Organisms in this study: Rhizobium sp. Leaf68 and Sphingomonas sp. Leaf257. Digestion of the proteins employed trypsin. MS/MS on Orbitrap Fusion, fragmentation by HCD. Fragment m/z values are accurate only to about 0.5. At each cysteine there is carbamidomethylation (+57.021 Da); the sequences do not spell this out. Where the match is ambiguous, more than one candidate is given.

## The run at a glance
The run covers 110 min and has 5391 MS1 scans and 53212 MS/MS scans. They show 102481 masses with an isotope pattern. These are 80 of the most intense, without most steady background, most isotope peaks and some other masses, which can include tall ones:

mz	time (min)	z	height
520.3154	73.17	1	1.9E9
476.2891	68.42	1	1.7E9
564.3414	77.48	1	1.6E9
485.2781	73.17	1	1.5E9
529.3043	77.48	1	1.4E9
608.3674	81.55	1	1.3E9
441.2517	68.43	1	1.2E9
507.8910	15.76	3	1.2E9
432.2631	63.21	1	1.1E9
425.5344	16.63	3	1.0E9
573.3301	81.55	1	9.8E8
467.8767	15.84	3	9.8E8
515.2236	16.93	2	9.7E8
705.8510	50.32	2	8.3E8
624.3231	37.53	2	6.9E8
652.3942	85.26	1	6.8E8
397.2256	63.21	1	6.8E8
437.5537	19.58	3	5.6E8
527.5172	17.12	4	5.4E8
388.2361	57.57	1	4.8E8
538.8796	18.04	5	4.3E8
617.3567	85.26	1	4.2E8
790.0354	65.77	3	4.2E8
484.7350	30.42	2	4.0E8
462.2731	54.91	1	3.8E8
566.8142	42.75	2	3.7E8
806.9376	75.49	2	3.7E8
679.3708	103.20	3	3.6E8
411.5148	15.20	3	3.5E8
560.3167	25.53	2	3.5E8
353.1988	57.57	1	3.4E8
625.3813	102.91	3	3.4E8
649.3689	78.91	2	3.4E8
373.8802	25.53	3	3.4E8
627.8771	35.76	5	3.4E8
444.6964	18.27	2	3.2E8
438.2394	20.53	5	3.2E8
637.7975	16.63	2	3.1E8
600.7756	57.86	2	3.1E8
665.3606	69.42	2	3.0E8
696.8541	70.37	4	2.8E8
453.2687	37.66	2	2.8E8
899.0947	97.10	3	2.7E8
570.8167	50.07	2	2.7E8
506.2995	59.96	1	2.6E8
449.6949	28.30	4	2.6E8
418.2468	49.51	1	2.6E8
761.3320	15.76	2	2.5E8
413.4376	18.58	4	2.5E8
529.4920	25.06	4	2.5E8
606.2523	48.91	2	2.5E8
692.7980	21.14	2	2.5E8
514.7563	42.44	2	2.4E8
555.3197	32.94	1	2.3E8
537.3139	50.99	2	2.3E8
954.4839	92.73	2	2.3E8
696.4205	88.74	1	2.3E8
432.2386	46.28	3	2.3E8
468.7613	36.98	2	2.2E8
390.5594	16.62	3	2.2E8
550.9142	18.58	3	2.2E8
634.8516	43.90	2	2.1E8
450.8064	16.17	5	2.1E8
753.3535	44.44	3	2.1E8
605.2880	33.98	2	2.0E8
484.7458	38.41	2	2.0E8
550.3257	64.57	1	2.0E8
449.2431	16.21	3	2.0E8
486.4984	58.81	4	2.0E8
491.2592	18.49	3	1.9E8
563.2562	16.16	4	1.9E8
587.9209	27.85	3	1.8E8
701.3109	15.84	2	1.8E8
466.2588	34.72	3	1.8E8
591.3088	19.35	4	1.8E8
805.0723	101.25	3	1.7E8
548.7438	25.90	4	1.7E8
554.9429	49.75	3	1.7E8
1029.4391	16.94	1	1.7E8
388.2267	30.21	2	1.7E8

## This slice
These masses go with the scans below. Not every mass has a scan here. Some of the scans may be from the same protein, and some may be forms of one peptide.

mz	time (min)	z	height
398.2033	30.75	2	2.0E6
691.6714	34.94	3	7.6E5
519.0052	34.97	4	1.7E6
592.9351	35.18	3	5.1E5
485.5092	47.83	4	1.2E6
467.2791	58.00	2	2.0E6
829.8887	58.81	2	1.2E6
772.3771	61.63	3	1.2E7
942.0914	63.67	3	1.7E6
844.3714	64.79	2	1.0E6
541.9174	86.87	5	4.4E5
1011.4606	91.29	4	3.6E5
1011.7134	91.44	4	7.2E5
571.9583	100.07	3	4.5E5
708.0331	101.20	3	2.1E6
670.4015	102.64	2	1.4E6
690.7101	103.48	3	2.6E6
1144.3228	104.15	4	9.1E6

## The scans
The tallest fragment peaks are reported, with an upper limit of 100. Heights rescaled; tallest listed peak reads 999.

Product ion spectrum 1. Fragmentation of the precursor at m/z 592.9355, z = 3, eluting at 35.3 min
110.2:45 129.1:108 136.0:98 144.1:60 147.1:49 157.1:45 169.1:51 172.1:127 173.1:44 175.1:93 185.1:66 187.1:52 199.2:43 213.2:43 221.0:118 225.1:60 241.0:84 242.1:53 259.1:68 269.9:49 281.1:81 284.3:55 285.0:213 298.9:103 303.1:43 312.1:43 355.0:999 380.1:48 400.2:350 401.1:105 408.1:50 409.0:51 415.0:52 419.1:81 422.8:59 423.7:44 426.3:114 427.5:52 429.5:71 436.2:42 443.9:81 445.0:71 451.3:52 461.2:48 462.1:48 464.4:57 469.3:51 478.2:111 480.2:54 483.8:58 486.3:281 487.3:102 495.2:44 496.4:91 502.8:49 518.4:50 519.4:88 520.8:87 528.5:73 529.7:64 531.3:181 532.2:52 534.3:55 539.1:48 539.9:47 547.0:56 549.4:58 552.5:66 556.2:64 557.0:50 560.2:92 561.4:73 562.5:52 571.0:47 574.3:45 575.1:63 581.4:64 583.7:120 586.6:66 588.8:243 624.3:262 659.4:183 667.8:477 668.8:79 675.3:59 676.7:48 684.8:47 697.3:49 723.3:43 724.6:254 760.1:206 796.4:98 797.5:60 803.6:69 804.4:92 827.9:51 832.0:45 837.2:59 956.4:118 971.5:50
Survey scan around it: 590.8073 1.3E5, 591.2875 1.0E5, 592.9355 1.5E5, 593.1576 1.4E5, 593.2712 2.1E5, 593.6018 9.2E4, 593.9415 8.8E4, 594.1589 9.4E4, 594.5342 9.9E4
Peak assignments: y1 (175.1), y4 (400.2), y5 (531.3), y6 (659.4), y7 (796.4), y8 (956.4), y10^2 (588.8), y12^2 (667.8), y13^2 (724.6), y14^2 (760.1), y16^2 (832.0), b2 (172.1), b3 (259.1), y1-H2O (157.1), b3-H2O (241.0), b4-H2O (312.1), a2 (144.1), y9^2 or b11^2 (560.2), immonium Y (136.0), y4 13C (401.1), y5 13C (532.2), y7 13C (797.5)
ID: NGSALSAGYCHQMPGAR (prob. 0.99)
From: 3'(2'),5'-bisphosphate nucleotidase CysQ (N4G62_16190, A0ABU5LV13, Sphingomonas sanguinis)

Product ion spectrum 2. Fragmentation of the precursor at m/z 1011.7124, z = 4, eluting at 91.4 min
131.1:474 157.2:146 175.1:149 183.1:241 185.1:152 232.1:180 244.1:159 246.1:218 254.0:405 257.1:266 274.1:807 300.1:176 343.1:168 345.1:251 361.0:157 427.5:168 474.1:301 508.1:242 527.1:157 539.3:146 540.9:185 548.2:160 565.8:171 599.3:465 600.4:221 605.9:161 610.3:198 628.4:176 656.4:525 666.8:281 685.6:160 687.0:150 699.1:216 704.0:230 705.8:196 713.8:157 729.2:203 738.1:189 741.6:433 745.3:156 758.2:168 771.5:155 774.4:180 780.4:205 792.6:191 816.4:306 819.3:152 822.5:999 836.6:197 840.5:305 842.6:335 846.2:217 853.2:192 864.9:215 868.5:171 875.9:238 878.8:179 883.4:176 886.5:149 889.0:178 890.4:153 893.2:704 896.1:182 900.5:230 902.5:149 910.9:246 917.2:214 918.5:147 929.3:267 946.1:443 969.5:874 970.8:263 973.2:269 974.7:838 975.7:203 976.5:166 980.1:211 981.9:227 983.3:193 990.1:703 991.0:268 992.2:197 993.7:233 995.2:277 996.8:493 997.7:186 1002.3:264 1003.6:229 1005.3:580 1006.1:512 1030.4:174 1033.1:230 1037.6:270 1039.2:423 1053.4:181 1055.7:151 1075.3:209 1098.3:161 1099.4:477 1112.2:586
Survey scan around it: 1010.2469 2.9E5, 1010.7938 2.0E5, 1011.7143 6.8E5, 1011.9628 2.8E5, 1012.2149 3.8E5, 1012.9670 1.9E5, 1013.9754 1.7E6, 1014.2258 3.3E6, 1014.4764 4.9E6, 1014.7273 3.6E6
Peak assignments: y1 (175.1), y7 (599.3), y11 (969.5), y14^2 (656.4), y17^2 (842.6), y19^2 (974.7), y21^2 (1112.2), b3 (345.1), b4 (474.1), b10^2 (610.3), b17^2 (910.9), a2 (246.1), y2 or b2 (274.1), y18^2 or y27-H2O^3 (893.2), y7 13C (600.4)
ID: ICAEFEAIEREAGSDAAFQYTAWDRADPSGEPGGGGVR with an M+1 precursor (prob. 0.85); or other (prob. 0.15)
From: coproporphyrinogen oxidase (hemF, A0ABU5LUD3, Sphingomonas sanguinis)

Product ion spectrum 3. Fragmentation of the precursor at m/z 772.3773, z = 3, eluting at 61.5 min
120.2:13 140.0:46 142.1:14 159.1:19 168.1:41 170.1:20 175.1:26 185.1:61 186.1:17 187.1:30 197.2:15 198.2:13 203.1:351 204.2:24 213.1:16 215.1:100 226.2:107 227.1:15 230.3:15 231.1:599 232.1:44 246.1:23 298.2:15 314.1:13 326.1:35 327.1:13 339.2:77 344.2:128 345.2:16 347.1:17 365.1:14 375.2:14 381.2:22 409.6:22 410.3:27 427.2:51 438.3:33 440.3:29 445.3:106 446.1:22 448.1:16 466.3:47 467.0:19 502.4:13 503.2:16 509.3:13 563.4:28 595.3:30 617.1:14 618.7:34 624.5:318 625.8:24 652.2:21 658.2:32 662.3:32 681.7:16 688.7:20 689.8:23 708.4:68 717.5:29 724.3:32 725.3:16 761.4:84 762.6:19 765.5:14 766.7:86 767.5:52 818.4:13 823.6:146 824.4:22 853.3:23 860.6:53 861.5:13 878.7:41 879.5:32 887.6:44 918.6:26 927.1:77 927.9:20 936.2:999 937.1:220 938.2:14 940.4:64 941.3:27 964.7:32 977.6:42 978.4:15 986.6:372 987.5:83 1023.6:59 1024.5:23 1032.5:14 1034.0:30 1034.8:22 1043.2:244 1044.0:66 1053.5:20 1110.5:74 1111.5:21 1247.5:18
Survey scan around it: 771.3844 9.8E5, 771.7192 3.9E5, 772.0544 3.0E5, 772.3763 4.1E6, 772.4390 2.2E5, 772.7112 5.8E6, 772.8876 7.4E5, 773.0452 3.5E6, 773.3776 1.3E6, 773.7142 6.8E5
Peak assignments: y1 (175.1), y3 (466.3), y4 (595.3), y5 (724.3), y6 (853.3), y7 (940.4), y8 (1053.5), y9 (1110.5), y10^2 (624.5), y12^2 (717.5), y14^2 (823.6), y15^2 (887.6), y16^2 (936.2), y17^2 (986.6), y18^2 (1043.2), b2 (231.1), b3 (344.2), b4 (445.3), b3-H2O (326.1), a2 (203.1), b4 13C (446.1), y5 13C (725.3), y7 13C (941.3), y9 13C (1111.5)
ID: TEITPQIVADHGLSEEEYQR (prob. 0.99)
From: Phosphoribosylformylglycinamidine synthase subunit PurL (purL, A0A147IQ21, Sphingomonas sanguinis)

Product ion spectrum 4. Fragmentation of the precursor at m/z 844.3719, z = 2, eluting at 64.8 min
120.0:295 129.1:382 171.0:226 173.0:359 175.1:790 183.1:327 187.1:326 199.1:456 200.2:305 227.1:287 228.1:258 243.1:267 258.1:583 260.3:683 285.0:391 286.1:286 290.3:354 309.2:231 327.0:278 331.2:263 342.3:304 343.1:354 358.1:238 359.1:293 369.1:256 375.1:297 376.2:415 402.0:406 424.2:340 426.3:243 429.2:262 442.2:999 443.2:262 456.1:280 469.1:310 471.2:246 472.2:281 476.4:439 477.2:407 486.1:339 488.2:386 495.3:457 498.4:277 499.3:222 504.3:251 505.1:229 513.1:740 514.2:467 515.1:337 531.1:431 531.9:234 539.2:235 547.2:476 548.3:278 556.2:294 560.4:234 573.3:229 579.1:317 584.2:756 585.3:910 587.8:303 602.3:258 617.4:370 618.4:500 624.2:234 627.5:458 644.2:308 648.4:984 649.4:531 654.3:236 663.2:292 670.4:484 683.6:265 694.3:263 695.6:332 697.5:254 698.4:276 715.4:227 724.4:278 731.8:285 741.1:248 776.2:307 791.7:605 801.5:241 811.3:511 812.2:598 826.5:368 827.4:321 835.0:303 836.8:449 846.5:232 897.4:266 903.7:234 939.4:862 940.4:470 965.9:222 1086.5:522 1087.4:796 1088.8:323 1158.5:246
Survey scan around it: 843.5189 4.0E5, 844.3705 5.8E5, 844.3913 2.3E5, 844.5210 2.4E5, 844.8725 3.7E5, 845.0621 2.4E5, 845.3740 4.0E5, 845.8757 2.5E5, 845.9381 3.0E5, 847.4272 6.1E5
Peak assignments: y1 (175.1), y2 (290.3), y3 (476.4), y4 (547.2), y5 (648.4), y6 (811.3), y7 (939.4), y8 (1086.5), b3 (258.1), b6 (531.1), b7 (602.3), b2-H2O (183.1), b4-H2O (327.0), b5-H2O (442.2), b7-H2O (584.2), immonium F (120.0), b5-H2O 13C (443.2), y5 13C (649.4), y7 13C (940.4)
ID: EAGSDAAFQYTAWDR (prob. 0.99)
From: coproporphyrinogen oxidase (hemF, A0ABU5LUD3, Sphingomonas sanguinis)

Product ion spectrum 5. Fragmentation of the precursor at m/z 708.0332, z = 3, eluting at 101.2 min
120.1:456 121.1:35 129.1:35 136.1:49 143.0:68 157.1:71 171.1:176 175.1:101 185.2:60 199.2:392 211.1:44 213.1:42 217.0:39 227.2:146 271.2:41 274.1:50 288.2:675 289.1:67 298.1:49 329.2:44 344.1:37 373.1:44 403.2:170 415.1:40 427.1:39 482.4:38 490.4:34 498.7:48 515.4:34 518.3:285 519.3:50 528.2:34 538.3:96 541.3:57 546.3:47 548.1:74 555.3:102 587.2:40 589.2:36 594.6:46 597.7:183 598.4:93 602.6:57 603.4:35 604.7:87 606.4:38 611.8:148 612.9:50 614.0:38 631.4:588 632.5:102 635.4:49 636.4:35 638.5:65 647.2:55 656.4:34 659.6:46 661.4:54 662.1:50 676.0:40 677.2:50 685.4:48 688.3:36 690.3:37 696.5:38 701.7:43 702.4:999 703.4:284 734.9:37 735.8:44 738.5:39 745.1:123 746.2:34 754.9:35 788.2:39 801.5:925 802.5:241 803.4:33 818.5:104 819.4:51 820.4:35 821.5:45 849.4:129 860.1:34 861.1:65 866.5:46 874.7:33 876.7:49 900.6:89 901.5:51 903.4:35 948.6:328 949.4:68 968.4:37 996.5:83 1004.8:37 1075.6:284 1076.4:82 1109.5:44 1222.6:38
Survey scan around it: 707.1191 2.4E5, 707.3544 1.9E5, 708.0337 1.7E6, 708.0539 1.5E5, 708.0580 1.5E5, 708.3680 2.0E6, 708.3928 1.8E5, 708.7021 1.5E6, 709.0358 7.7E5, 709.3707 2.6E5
Peak assignments: y1 (175.1), y2 (288.2), y3 (403.2), y4 (518.3), y5 (631.4), y6 (702.4), y7 (801.5), y8 (900.6), y16^2 (948.6), b2 (227.2), b7 (903.4), b9 (1075.6), b9^2 (538.3), b10 (1222.6), b10^2 (611.8), b11^2 (661.4), y1-H2O (157.1), y2-NH3 (271.2), y6-NH3 (685.4), a2 (199.2), y17-NH3^2 or y17-H2O^2 (996.5), immonium F (120.1), y4 13C (519.3), y5 13C (632.5), y6 13C (703.4), y7 13C (802.5), y8 13C (901.5), b9 13C (1076.4)
ID: LIFEREDGDFVVALDDLR (prob. 0.99)
From: a variant or close relative of Phosphoribosylformylglycinamidine synthase subunit PurL (purL, A0A147IQ21, Sphingomonas sanguinis)

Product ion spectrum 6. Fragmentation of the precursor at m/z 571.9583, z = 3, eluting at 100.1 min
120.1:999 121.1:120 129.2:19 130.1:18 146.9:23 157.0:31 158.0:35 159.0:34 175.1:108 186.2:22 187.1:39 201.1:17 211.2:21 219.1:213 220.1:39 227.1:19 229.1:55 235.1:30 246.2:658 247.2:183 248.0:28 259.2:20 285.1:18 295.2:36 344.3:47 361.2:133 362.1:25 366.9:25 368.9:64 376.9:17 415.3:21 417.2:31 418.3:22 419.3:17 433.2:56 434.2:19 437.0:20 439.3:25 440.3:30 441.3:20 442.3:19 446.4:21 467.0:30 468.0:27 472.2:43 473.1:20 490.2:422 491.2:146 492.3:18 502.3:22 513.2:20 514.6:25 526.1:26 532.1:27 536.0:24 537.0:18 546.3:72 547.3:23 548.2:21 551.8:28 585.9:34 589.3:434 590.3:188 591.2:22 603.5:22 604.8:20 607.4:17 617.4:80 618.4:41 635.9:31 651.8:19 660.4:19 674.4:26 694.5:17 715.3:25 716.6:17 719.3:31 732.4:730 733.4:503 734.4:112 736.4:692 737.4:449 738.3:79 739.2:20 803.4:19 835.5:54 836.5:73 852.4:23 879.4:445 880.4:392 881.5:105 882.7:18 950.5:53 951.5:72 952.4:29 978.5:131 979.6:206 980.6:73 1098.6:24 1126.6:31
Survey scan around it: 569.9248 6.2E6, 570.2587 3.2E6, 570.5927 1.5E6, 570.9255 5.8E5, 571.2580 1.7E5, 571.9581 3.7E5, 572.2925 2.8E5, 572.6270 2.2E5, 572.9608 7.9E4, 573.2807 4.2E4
Peak assignments: y1 (175.1), y2 (246.2), y3 (361.2), y4 (490.2), y5 (589.3), y5^2 (295.2), y6 (736.4), y7 (835.5), b3 (433.2), b4 (546.3), b5 (617.4), b6 (732.4), b7 (879.4), b7^2 (440.3), b8 (978.5), y1-NH3 (158.0), y2-NH3 (229.1), y4-H2O (472.2), y6-NH3 (719.3), immonium F (120.1), y3 13C (362.1), b3 13C (434.2), y4 13C (491.2), b4 13C (547.3), y5 13C (590.3), b5 13C (618.4)
ID: RFELADFVFVEDAR (prob. 0.99)
From: Hsp20 family protein (N4G62_06600, A0ABU5LPP6, Sphingomonas sanguinis)

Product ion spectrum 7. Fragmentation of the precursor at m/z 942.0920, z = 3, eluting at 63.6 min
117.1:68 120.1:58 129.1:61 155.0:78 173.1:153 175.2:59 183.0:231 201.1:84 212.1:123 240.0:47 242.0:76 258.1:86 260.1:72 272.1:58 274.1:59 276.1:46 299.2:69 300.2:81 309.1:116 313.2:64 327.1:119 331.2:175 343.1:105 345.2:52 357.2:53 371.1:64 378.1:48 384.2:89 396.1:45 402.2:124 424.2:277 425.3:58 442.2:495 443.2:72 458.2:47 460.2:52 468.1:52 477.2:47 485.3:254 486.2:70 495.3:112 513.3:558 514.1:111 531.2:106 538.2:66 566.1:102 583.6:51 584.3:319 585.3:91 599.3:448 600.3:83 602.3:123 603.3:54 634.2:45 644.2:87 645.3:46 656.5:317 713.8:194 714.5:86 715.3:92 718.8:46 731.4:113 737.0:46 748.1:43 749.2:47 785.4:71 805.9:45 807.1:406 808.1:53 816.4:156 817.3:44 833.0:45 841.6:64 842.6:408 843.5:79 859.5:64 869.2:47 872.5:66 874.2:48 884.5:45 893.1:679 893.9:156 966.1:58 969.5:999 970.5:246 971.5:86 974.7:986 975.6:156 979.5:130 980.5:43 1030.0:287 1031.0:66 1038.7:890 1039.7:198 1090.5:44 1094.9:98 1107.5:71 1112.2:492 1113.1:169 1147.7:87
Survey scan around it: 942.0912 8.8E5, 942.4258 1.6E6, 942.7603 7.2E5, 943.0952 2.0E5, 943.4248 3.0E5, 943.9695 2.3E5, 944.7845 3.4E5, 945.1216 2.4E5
Compared with scan 4, the neutral mass is about 1136.52 Da heavier. Shared peaks include that scan's b3, b6, b7 and y1.
Peak assignments: y1 (175.2), y2 (274.1), y3 (331.2), y7 (599.3), y7^2 (300.2), y9 (785.4), y10 (872.5), y11 (969.5), y14^2 (656.5), y15^2 (713.8), y16^2 (807.1), y17^2 (842.6), y18^2 (893.1), y19^2 (974.7), y20^2 (1038.7), y21^2 (1112.2), y22^2 (1147.7), b2 (201.1), b3 (258.1), b4 (345.2), b5 (460.2), b6 (531.2), b7 (602.3), b8 (749.2), y3-H2O (313.2), b2-H2O (183.0), b4-H2O (327.1), b5-H2O (442.2), b6-H2O (513.3), b7-H2O (584.3), b8-H2O (731.4), a2 or b4^2 (173.1), y11^2 or y6-NH3 (485.3), immonium F (120.1), b5-H2O 13C (443.2), b6-H2O 13C (514.1), b7-H2O 13C (585.3), y7 13C (600.3), b7 13C (603.3), y11 13C (970.5)
ID: EAGSDAAFQYTAWDRADPSGEPGGGGVR (prob. 0.99)
From: coproporphyrinogen oxidase (hemF, A0ABU5LUD3, Sphingomonas sanguinis)

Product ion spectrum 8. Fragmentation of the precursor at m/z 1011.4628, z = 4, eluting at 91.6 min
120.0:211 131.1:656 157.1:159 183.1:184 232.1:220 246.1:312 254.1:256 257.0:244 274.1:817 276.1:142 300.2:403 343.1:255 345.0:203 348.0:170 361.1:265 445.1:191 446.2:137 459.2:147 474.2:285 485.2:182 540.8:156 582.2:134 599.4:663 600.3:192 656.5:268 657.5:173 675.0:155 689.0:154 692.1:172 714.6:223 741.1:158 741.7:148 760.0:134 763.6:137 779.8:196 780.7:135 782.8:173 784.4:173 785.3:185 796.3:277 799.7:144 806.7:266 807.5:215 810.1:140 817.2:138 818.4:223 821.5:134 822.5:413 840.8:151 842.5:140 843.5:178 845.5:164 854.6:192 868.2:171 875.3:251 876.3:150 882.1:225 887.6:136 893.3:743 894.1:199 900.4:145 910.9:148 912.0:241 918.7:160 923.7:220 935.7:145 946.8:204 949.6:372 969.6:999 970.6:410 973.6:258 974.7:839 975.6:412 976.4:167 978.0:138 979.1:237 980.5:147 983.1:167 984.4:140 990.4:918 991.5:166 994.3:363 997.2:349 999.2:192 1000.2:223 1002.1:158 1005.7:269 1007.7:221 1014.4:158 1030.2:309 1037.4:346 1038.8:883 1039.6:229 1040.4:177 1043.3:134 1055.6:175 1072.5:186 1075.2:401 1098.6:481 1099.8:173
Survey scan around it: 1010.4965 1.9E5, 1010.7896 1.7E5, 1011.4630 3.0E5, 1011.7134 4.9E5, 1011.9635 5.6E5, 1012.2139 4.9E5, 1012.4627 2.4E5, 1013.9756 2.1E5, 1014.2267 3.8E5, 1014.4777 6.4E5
Against scan 7, this peptide measures about 1218.57 Da heavier. The peaks in common include that scan's y7, y7^2, y11, y19^2 and y20^2.
Peak assignments: y7 (599.4), y7^2 (300.2), y11 (969.6), y19^2 (974.7), y20^2 (1038.8), y29^3 (994.3), y30^3 (1037.4), y31^3 (1075.2), y32^3 (1098.6), b4 (474.2), b7 (821.5), b11^2 (675.0), b17^2 (910.9), y1-H2O (157.1), a2 (246.1), b2 or y2 (274.1), y7 13C (600.3), y11 13C (970.6)
ID: ICAEFEAIEREAGSDAAFQYTAWDRADPSGEPGGGGVR (prob. 0.95); or ICAEFEAIEREAGSDAAFQYTAWDRADPSGEPGGGVGR (prob. 0.05)
These differ by one swap of neighbours.
From: coproporphyrinogen oxidase (hemF, A0ABU5LUD3, Sphingomonas sanguinis)

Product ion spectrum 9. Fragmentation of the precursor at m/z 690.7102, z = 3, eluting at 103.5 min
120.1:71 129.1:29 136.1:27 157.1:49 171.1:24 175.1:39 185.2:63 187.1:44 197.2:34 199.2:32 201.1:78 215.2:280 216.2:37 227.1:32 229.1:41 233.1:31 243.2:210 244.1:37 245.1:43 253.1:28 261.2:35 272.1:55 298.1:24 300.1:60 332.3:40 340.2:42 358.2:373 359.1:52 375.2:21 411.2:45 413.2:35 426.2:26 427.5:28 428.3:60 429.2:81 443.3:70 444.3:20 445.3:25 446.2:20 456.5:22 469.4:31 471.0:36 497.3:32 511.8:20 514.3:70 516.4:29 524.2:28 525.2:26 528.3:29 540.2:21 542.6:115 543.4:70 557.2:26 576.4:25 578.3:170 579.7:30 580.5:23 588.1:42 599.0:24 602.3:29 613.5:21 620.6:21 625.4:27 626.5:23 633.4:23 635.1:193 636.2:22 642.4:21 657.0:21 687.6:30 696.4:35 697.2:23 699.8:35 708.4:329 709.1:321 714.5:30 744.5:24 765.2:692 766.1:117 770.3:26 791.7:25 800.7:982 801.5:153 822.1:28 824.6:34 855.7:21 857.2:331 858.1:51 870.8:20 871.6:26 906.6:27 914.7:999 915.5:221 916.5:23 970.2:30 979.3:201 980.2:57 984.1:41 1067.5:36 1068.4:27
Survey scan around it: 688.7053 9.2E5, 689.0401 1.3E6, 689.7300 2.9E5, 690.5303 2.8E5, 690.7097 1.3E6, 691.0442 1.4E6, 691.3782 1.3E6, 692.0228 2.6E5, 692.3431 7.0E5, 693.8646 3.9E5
Peak assignments: y1 (175.1), y2 (272.1), y3 (428.3), y9^2 (542.6), y10^2 (578.3), y11^2 (635.1), y13^2 (765.2), y14^2 (800.7), y15^2 (857.2), y16^2 (914.7), y17^2 (979.3), b2 (243.2), b3 (358.2), b3-H2O (340.2), a2 (215.2), immonium F (120.1), b3 13C (359.1)
ID: LEDIAIFLAGWQGVERPR (prob. 0.99)
From: Nicotinate-nucleotide--dimethylbenzimidazole phosphoribosyltransferase (cobT, A0ABU5LU39, Sphingomonas sanguinis)

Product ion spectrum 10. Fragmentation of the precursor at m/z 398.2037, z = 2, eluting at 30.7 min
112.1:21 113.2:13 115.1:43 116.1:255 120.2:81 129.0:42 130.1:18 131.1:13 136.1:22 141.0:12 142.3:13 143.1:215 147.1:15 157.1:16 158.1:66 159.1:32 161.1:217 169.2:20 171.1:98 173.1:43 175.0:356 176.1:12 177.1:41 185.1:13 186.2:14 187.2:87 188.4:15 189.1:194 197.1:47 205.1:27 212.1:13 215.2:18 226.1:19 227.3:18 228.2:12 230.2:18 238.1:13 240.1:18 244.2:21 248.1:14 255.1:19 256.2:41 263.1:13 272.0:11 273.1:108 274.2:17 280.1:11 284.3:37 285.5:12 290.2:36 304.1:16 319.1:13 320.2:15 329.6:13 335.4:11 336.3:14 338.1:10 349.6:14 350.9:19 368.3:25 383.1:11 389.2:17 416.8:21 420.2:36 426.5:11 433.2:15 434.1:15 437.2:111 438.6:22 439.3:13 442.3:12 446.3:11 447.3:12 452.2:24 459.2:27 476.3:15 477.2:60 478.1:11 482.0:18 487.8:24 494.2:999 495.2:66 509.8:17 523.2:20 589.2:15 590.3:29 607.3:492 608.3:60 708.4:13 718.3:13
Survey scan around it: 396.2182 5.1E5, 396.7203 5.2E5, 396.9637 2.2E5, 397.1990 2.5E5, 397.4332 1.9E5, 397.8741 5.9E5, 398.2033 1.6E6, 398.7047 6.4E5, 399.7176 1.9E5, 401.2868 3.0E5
Peak assignments: y1 (175.0), y2 (290.2), y3 (437.2), y4 (494.2), y5 (607.3), b2 (189.1), y1-NH3 (158.1), y2-NH3 (273.1), y3-NH3 (420.2), y4-NH3 (477.2), y5-NH3 (590.3), b2-H2O (171.1), b3-H2O (284.3), a2 (161.1), immonium F (120.2), y4-NH3 13C (478.1), y4 13C (495.2), y5 13C (608.3)
ID: STIGFDR (prob. 0.99)
From: Hsp20 family protein (N4G62_06600, A0ABU5LPP6, Sphingomonas sanguinis)

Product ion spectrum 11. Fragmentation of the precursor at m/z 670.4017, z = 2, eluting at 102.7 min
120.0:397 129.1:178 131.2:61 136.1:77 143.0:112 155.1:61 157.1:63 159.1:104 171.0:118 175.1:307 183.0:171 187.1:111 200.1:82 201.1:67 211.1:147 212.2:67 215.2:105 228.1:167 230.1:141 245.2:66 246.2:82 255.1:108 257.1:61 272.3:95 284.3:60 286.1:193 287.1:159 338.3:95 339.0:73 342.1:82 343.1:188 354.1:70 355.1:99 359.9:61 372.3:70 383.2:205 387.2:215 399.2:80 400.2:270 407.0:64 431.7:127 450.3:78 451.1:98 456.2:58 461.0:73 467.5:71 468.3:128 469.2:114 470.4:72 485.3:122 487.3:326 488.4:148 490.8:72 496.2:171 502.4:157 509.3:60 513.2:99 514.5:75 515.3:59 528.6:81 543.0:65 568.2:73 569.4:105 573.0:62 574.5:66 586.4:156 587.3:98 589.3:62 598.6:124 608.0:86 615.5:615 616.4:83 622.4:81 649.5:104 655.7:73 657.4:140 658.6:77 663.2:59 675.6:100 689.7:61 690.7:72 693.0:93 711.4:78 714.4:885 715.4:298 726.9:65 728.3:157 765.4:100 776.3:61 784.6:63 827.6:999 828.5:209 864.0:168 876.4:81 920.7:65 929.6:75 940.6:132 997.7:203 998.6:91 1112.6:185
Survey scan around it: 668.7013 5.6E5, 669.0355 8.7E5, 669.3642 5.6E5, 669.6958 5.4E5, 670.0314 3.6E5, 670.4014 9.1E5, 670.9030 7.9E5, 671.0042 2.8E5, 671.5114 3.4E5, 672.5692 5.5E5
Peak assignments: y1 (175.1), y3 (387.2), y4 (502.4), y5 (615.5), y6 (714.4), y7 (827.6), y8 (940.6), y9 (997.7), y10 (1112.6), b2 (228.1), b3 (343.1), b4 (400.2), b5 (513.2), y1-H2O (157.1), y2-NH3 (257.1), b2-NH3 (211.1), b4-NH3 (383.2), b5-NH3 (496.2), a2 (200.1), a4 (372.3), a5 or y4-NH3 (485.3), y5 13C (616.4), y6 13C (715.4), y7 13C (828.5), y9 13C (998.6)
ID: LNDGLLVIDLVR (prob. 0.99)
From: Hsp20 family protein (N4G62_06600, A0ABU5LPP6, Sphingomonas sanguinis)

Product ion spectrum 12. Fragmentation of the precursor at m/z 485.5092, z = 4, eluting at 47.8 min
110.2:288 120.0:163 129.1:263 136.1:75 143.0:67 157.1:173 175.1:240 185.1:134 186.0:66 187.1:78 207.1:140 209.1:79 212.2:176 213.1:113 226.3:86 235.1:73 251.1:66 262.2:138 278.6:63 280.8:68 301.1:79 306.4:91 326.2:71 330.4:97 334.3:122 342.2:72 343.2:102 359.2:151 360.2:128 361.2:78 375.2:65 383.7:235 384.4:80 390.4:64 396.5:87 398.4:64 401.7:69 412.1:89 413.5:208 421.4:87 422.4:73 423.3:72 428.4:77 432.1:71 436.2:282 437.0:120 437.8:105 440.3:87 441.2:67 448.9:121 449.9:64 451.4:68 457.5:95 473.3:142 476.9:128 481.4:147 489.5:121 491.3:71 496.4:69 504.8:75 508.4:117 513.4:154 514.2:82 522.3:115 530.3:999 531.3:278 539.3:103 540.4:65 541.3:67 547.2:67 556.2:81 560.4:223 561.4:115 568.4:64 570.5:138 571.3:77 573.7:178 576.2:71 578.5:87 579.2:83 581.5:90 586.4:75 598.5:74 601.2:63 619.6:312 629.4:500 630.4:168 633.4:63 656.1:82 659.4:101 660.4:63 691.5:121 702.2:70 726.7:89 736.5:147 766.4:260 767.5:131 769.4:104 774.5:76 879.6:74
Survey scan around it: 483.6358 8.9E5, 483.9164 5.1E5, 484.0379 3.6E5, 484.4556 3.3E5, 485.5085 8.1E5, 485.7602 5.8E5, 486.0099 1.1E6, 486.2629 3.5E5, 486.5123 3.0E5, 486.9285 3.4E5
Peak assignments: y1 (175.1), y3 (360.2), y4 (473.3), y5 (530.3), y6 (629.4), y7 (766.4), y8 (879.6), y8^2 (440.3), y11^2 (619.6), y13^2 (691.5), b3 (359.2), b9^2 (457.5), b12^2 (656.1), b5-NH3 (541.3), b11-H2O^2 (578.5), y3-NH3 or y9^3 (343.2), immonium H (110.2), immonium F (120.0), y5 13C (531.3), y6 13C (630.4), y7 13C (767.5)
ID: KDDKAGSPNFLHVGIANR (prob. 0.99)
From: Hsp20 family protein (N4G62_06600, A0ABU5LPP6, Sphingomonas sanguinis)

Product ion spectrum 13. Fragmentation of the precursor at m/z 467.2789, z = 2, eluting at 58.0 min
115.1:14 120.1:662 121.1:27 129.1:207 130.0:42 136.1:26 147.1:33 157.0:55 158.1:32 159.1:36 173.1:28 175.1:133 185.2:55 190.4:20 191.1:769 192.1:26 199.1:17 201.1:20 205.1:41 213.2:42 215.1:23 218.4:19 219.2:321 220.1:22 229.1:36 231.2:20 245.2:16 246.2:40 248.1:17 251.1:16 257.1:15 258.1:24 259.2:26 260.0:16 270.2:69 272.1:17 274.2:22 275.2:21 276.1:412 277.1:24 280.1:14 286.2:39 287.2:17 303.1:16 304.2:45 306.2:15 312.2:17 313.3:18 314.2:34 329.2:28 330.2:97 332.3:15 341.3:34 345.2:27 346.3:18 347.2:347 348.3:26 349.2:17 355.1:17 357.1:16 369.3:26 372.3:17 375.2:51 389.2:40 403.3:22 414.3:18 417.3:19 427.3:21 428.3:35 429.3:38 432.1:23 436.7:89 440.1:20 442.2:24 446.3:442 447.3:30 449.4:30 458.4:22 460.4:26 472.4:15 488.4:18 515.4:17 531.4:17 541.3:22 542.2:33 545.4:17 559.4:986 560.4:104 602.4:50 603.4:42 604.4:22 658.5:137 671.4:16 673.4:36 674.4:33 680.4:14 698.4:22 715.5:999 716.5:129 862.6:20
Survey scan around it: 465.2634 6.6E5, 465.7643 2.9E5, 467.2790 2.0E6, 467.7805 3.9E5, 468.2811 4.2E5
Peak assignments: y1 (175.1), y2 (246.2), y3 (347.2), y4 (446.3), y5 (559.4), y6 (658.5), y7 (715.5), b2 (219.2), b3 (276.1), b4 (375.2), y2-NH3 (229.1), y3-H2O (329.2), y3-NH3 (330.2), y4-H2O (428.3), y4-NH3 (429.3), y7-NH3 (698.4), b3-H2O (258.1), a2 (191.1), immonium F (120.1), y4 13C (447.3), y5 13C (560.4), y7 13C (716.5)
ID: AFGVLVTAR (prob. 0.99)
From: 3'(2'),5'-bisphosphate nucleotidase CysQ (N4G62_16190, A0ABU5LV13, Sphingomonas sanguinis)

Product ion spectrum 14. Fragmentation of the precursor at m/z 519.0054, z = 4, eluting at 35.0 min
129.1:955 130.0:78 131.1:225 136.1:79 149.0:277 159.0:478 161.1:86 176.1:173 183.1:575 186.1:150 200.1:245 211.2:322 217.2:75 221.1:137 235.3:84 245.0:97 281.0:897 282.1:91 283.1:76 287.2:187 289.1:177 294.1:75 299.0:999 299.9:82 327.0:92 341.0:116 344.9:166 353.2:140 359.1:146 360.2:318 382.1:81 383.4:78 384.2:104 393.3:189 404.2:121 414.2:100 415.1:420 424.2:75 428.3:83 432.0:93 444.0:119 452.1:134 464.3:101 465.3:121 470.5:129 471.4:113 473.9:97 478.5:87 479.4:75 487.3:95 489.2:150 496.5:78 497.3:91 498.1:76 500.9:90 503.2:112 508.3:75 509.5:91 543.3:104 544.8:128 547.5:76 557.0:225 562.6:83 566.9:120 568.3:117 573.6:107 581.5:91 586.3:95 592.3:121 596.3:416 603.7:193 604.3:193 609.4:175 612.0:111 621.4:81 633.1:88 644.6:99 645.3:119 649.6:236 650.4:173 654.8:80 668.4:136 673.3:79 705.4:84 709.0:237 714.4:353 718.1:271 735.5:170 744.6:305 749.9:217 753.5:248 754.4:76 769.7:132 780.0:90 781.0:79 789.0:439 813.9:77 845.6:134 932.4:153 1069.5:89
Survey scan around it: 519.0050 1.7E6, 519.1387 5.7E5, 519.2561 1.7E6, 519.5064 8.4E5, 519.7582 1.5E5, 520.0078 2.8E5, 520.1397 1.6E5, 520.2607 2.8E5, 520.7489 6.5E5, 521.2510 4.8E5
Peak assignments: y2 (161.1), y3 (289.1), y4 (360.2), y5 (489.2), y6 (604.3), y10 (932.4), y11 (1069.5), y13^2 (668.4), y14^2 (718.1), y15^2 (753.5), y16^2 (789.0), y17^2 (845.6), y18^3 (596.3), b2 (159.0), b3 (287.2), b4 (384.2), b5 (497.3), b6 (568.3), b15^2 (735.5), y6-H2O (586.3), b7-H2O (621.4), a2 (131.1)
ID: TGQPLAAVEHHAGEADEAKAA (prob. 0.99)
From: Hsp20 family protein (N4G62_06600, A0ABU5LPP6, Sphingomonas sanguinis)

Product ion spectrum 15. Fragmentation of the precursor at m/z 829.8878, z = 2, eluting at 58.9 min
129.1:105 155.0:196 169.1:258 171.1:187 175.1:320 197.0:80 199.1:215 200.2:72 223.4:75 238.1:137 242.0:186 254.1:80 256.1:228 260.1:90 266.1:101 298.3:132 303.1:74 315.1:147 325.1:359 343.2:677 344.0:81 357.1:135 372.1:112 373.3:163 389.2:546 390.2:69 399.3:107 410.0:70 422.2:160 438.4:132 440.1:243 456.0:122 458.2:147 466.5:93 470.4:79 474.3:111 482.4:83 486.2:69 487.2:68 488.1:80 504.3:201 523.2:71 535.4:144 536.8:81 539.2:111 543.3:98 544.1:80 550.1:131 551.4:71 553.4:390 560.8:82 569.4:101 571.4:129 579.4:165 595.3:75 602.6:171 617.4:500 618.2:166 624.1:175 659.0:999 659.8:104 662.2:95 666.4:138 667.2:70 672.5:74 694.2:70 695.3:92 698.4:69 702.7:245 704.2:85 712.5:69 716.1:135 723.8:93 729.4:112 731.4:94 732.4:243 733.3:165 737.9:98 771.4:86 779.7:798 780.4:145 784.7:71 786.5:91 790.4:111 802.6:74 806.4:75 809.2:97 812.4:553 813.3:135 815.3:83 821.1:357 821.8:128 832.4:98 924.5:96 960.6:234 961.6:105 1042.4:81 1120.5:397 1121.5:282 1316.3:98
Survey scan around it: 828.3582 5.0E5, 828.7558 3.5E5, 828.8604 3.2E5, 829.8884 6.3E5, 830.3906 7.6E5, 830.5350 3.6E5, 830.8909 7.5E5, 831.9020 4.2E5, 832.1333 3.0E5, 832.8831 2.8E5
Peak assignments: y1 (175.1), y3 (389.2), y4 (504.3), y5 (617.4), y6 (732.4), y8 (960.6), y9 (1120.5), y9^2 (560.8), y11^2 (659.0), y14^2 (779.7), b2 (199.1), b3 (256.1), b4 (343.2), b5 (440.1), b6 (539.2), b10 (1042.4), y4-H2O (486.2), b3-H2O (238.1), b4-H2O (325.1), b5-H2O (422.2), a2 (171.1), a4 (315.1), precursor-H2O^2 (821.1), y3 13C (390.2), y5 13C (618.2), y8 13C (961.6), y9 13C (1121.5)
ID: TPGSPVCEVDLDVDR (prob. 0.99)
From: 3'(2'),5'-bisphosphate nucleotidase CysQ (N4G62_16190, A0ABU5LV13, Sphingomonas sanguinis)

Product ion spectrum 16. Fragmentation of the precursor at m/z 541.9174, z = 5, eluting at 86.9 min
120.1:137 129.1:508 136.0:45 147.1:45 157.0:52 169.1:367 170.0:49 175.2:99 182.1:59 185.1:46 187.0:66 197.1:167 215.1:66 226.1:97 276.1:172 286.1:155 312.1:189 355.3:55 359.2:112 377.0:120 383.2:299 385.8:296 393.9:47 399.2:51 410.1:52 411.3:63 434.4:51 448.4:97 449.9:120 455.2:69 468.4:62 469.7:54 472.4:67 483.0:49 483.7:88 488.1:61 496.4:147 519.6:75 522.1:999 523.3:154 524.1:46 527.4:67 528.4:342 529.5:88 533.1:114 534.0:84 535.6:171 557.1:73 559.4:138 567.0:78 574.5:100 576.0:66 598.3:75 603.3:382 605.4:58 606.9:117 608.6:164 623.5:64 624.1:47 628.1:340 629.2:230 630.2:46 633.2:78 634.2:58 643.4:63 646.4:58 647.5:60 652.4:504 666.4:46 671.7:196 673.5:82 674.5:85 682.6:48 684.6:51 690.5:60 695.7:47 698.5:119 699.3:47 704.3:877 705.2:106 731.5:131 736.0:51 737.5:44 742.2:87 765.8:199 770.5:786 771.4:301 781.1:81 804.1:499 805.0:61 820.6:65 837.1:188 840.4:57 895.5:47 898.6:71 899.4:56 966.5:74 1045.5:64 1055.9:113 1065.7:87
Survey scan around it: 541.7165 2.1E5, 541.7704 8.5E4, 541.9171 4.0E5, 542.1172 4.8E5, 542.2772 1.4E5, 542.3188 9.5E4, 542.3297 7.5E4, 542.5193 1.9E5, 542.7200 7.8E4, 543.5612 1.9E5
Peak assignments: y1 (175.2), y3 (359.2), y4 (472.4), y5 (559.4), y6 (673.5), y7 (770.5), y7^2 (385.8), y8 (898.6), y8^2 (449.9), y9 (1045.5), y11^2 (608.6), y19^2 (1055.9), y19^3 (704.3), y21^3 (765.8), y22^3 (804.1), y23^3 (837.1), b2 (197.1), b4 (411.3), b8 (820.6), b15^2 (781.1), b17^3 (603.3), b7-H2O (674.5), a2 (169.1), a4 (383.2), immonium F (120.1), y7 13C (771.4)
ID: VPVDALPKADRDLVAVFKPNSIALR with an M+1 precursor (prob. 0.99)
From: 3'(2'),5'-bisphosphate nucleotidase CysQ (N4G62_16190, A0ABU5LV13, Sphingomonas sanguinis)

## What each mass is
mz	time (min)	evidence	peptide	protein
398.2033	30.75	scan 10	STIGFDR	Hsp20 family protein (A0ABU5LPP6)
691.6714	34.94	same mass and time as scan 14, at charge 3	TGQPLAAVEHHAGEADEAKAA	Hsp20 family protein (A0ABU5LPP6)
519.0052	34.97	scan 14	TGQPLAAVEHHAGEADEAKAA	Hsp20 family protein (A0ABU5LPP6)
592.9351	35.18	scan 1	NGSALSAGYCHQMPGAR	3'(2'),5'-bisphosphate nucleotidase CysQ (A0ABU5LV13)
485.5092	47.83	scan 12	KDDKAGSPNFLHVGIANR	Hsp20 family protein (A0ABU5LPP6)
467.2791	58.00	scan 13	AFGVLVTAR	3'(2'),5'-bisphosphate nucleotidase CysQ (A0ABU5LV13)
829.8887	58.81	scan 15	TPGSPVCEVDLDVDR	3'(2'),5'-bisphosphate nucleotidase CysQ (A0ABU5LV13)
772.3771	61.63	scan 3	TEITPQIVADHGLSEEEYQR	purL
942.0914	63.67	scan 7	EAGSDAAFQYTAWDRADPSGEPGGGGVR	hemF
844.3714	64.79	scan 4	EAGSDAAFQYTAWDR	hemF
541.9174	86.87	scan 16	VPVDALPKADRDLVAVFKPNSIALR with an M+1 precursor	3'(2'),5'-bisphosphate nucleotidase CysQ (A0ABU5LV13)
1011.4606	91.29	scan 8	ICAEFEAIEREAGSDAAFQYTAWDRADPSGEPGGGGVR	hemF
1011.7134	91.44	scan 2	ICAEFEAIEREAGSDAAFQYTAWDRADPSGEPGGGGVR with an M+1 precursor	hemF
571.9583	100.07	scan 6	RFELADFVFVEDAR	Hsp20 family protein (A0ABU5LPP6)
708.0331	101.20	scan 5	LIFEREDGDFVVALDDLR	a variant or close relative of purL
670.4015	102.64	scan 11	LNDGLLVIDLVR	Hsp20 family protein (A0ABU5LPP6)
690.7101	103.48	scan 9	LEDIAIFLAGWQGVERPR	cobT
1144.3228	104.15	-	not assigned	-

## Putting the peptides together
- Scans 1, 13, 15 and 16: 4 peptides of 3'(2'),5'-bisphosphate nucleotidase CysQ (N4G62_16190, A0ABU5LV13, Sphingomonas sanguinis). These scans cover residues 35-49, 137-178 and 232-240 of its 263 residues.
- Scans 2, 4, 7 and 8: 3 peptides of coproporphyrinogen oxidase (hemF, A0ABU5LUD3, Sphingomonas sanguinis). These scans cover residues 28-65 of its 286 residues.
- Scans 3 and 5: 2 peptides of Phosphoribosylformylglycinamidine synthase subunit PurL (purL, A0A147IQ21, Sphingomonas sanguinis) or of its close relatives.
- Scans 6, 10, 11, 12 and 14: 5 peptides of Hsp20 family protein (N4G62_06600, A0ABU5LPP6, Sphingomonas sanguinis). These scans cover residues 11-17, 76-93, 98-123 and 138-158 of its 158 residues.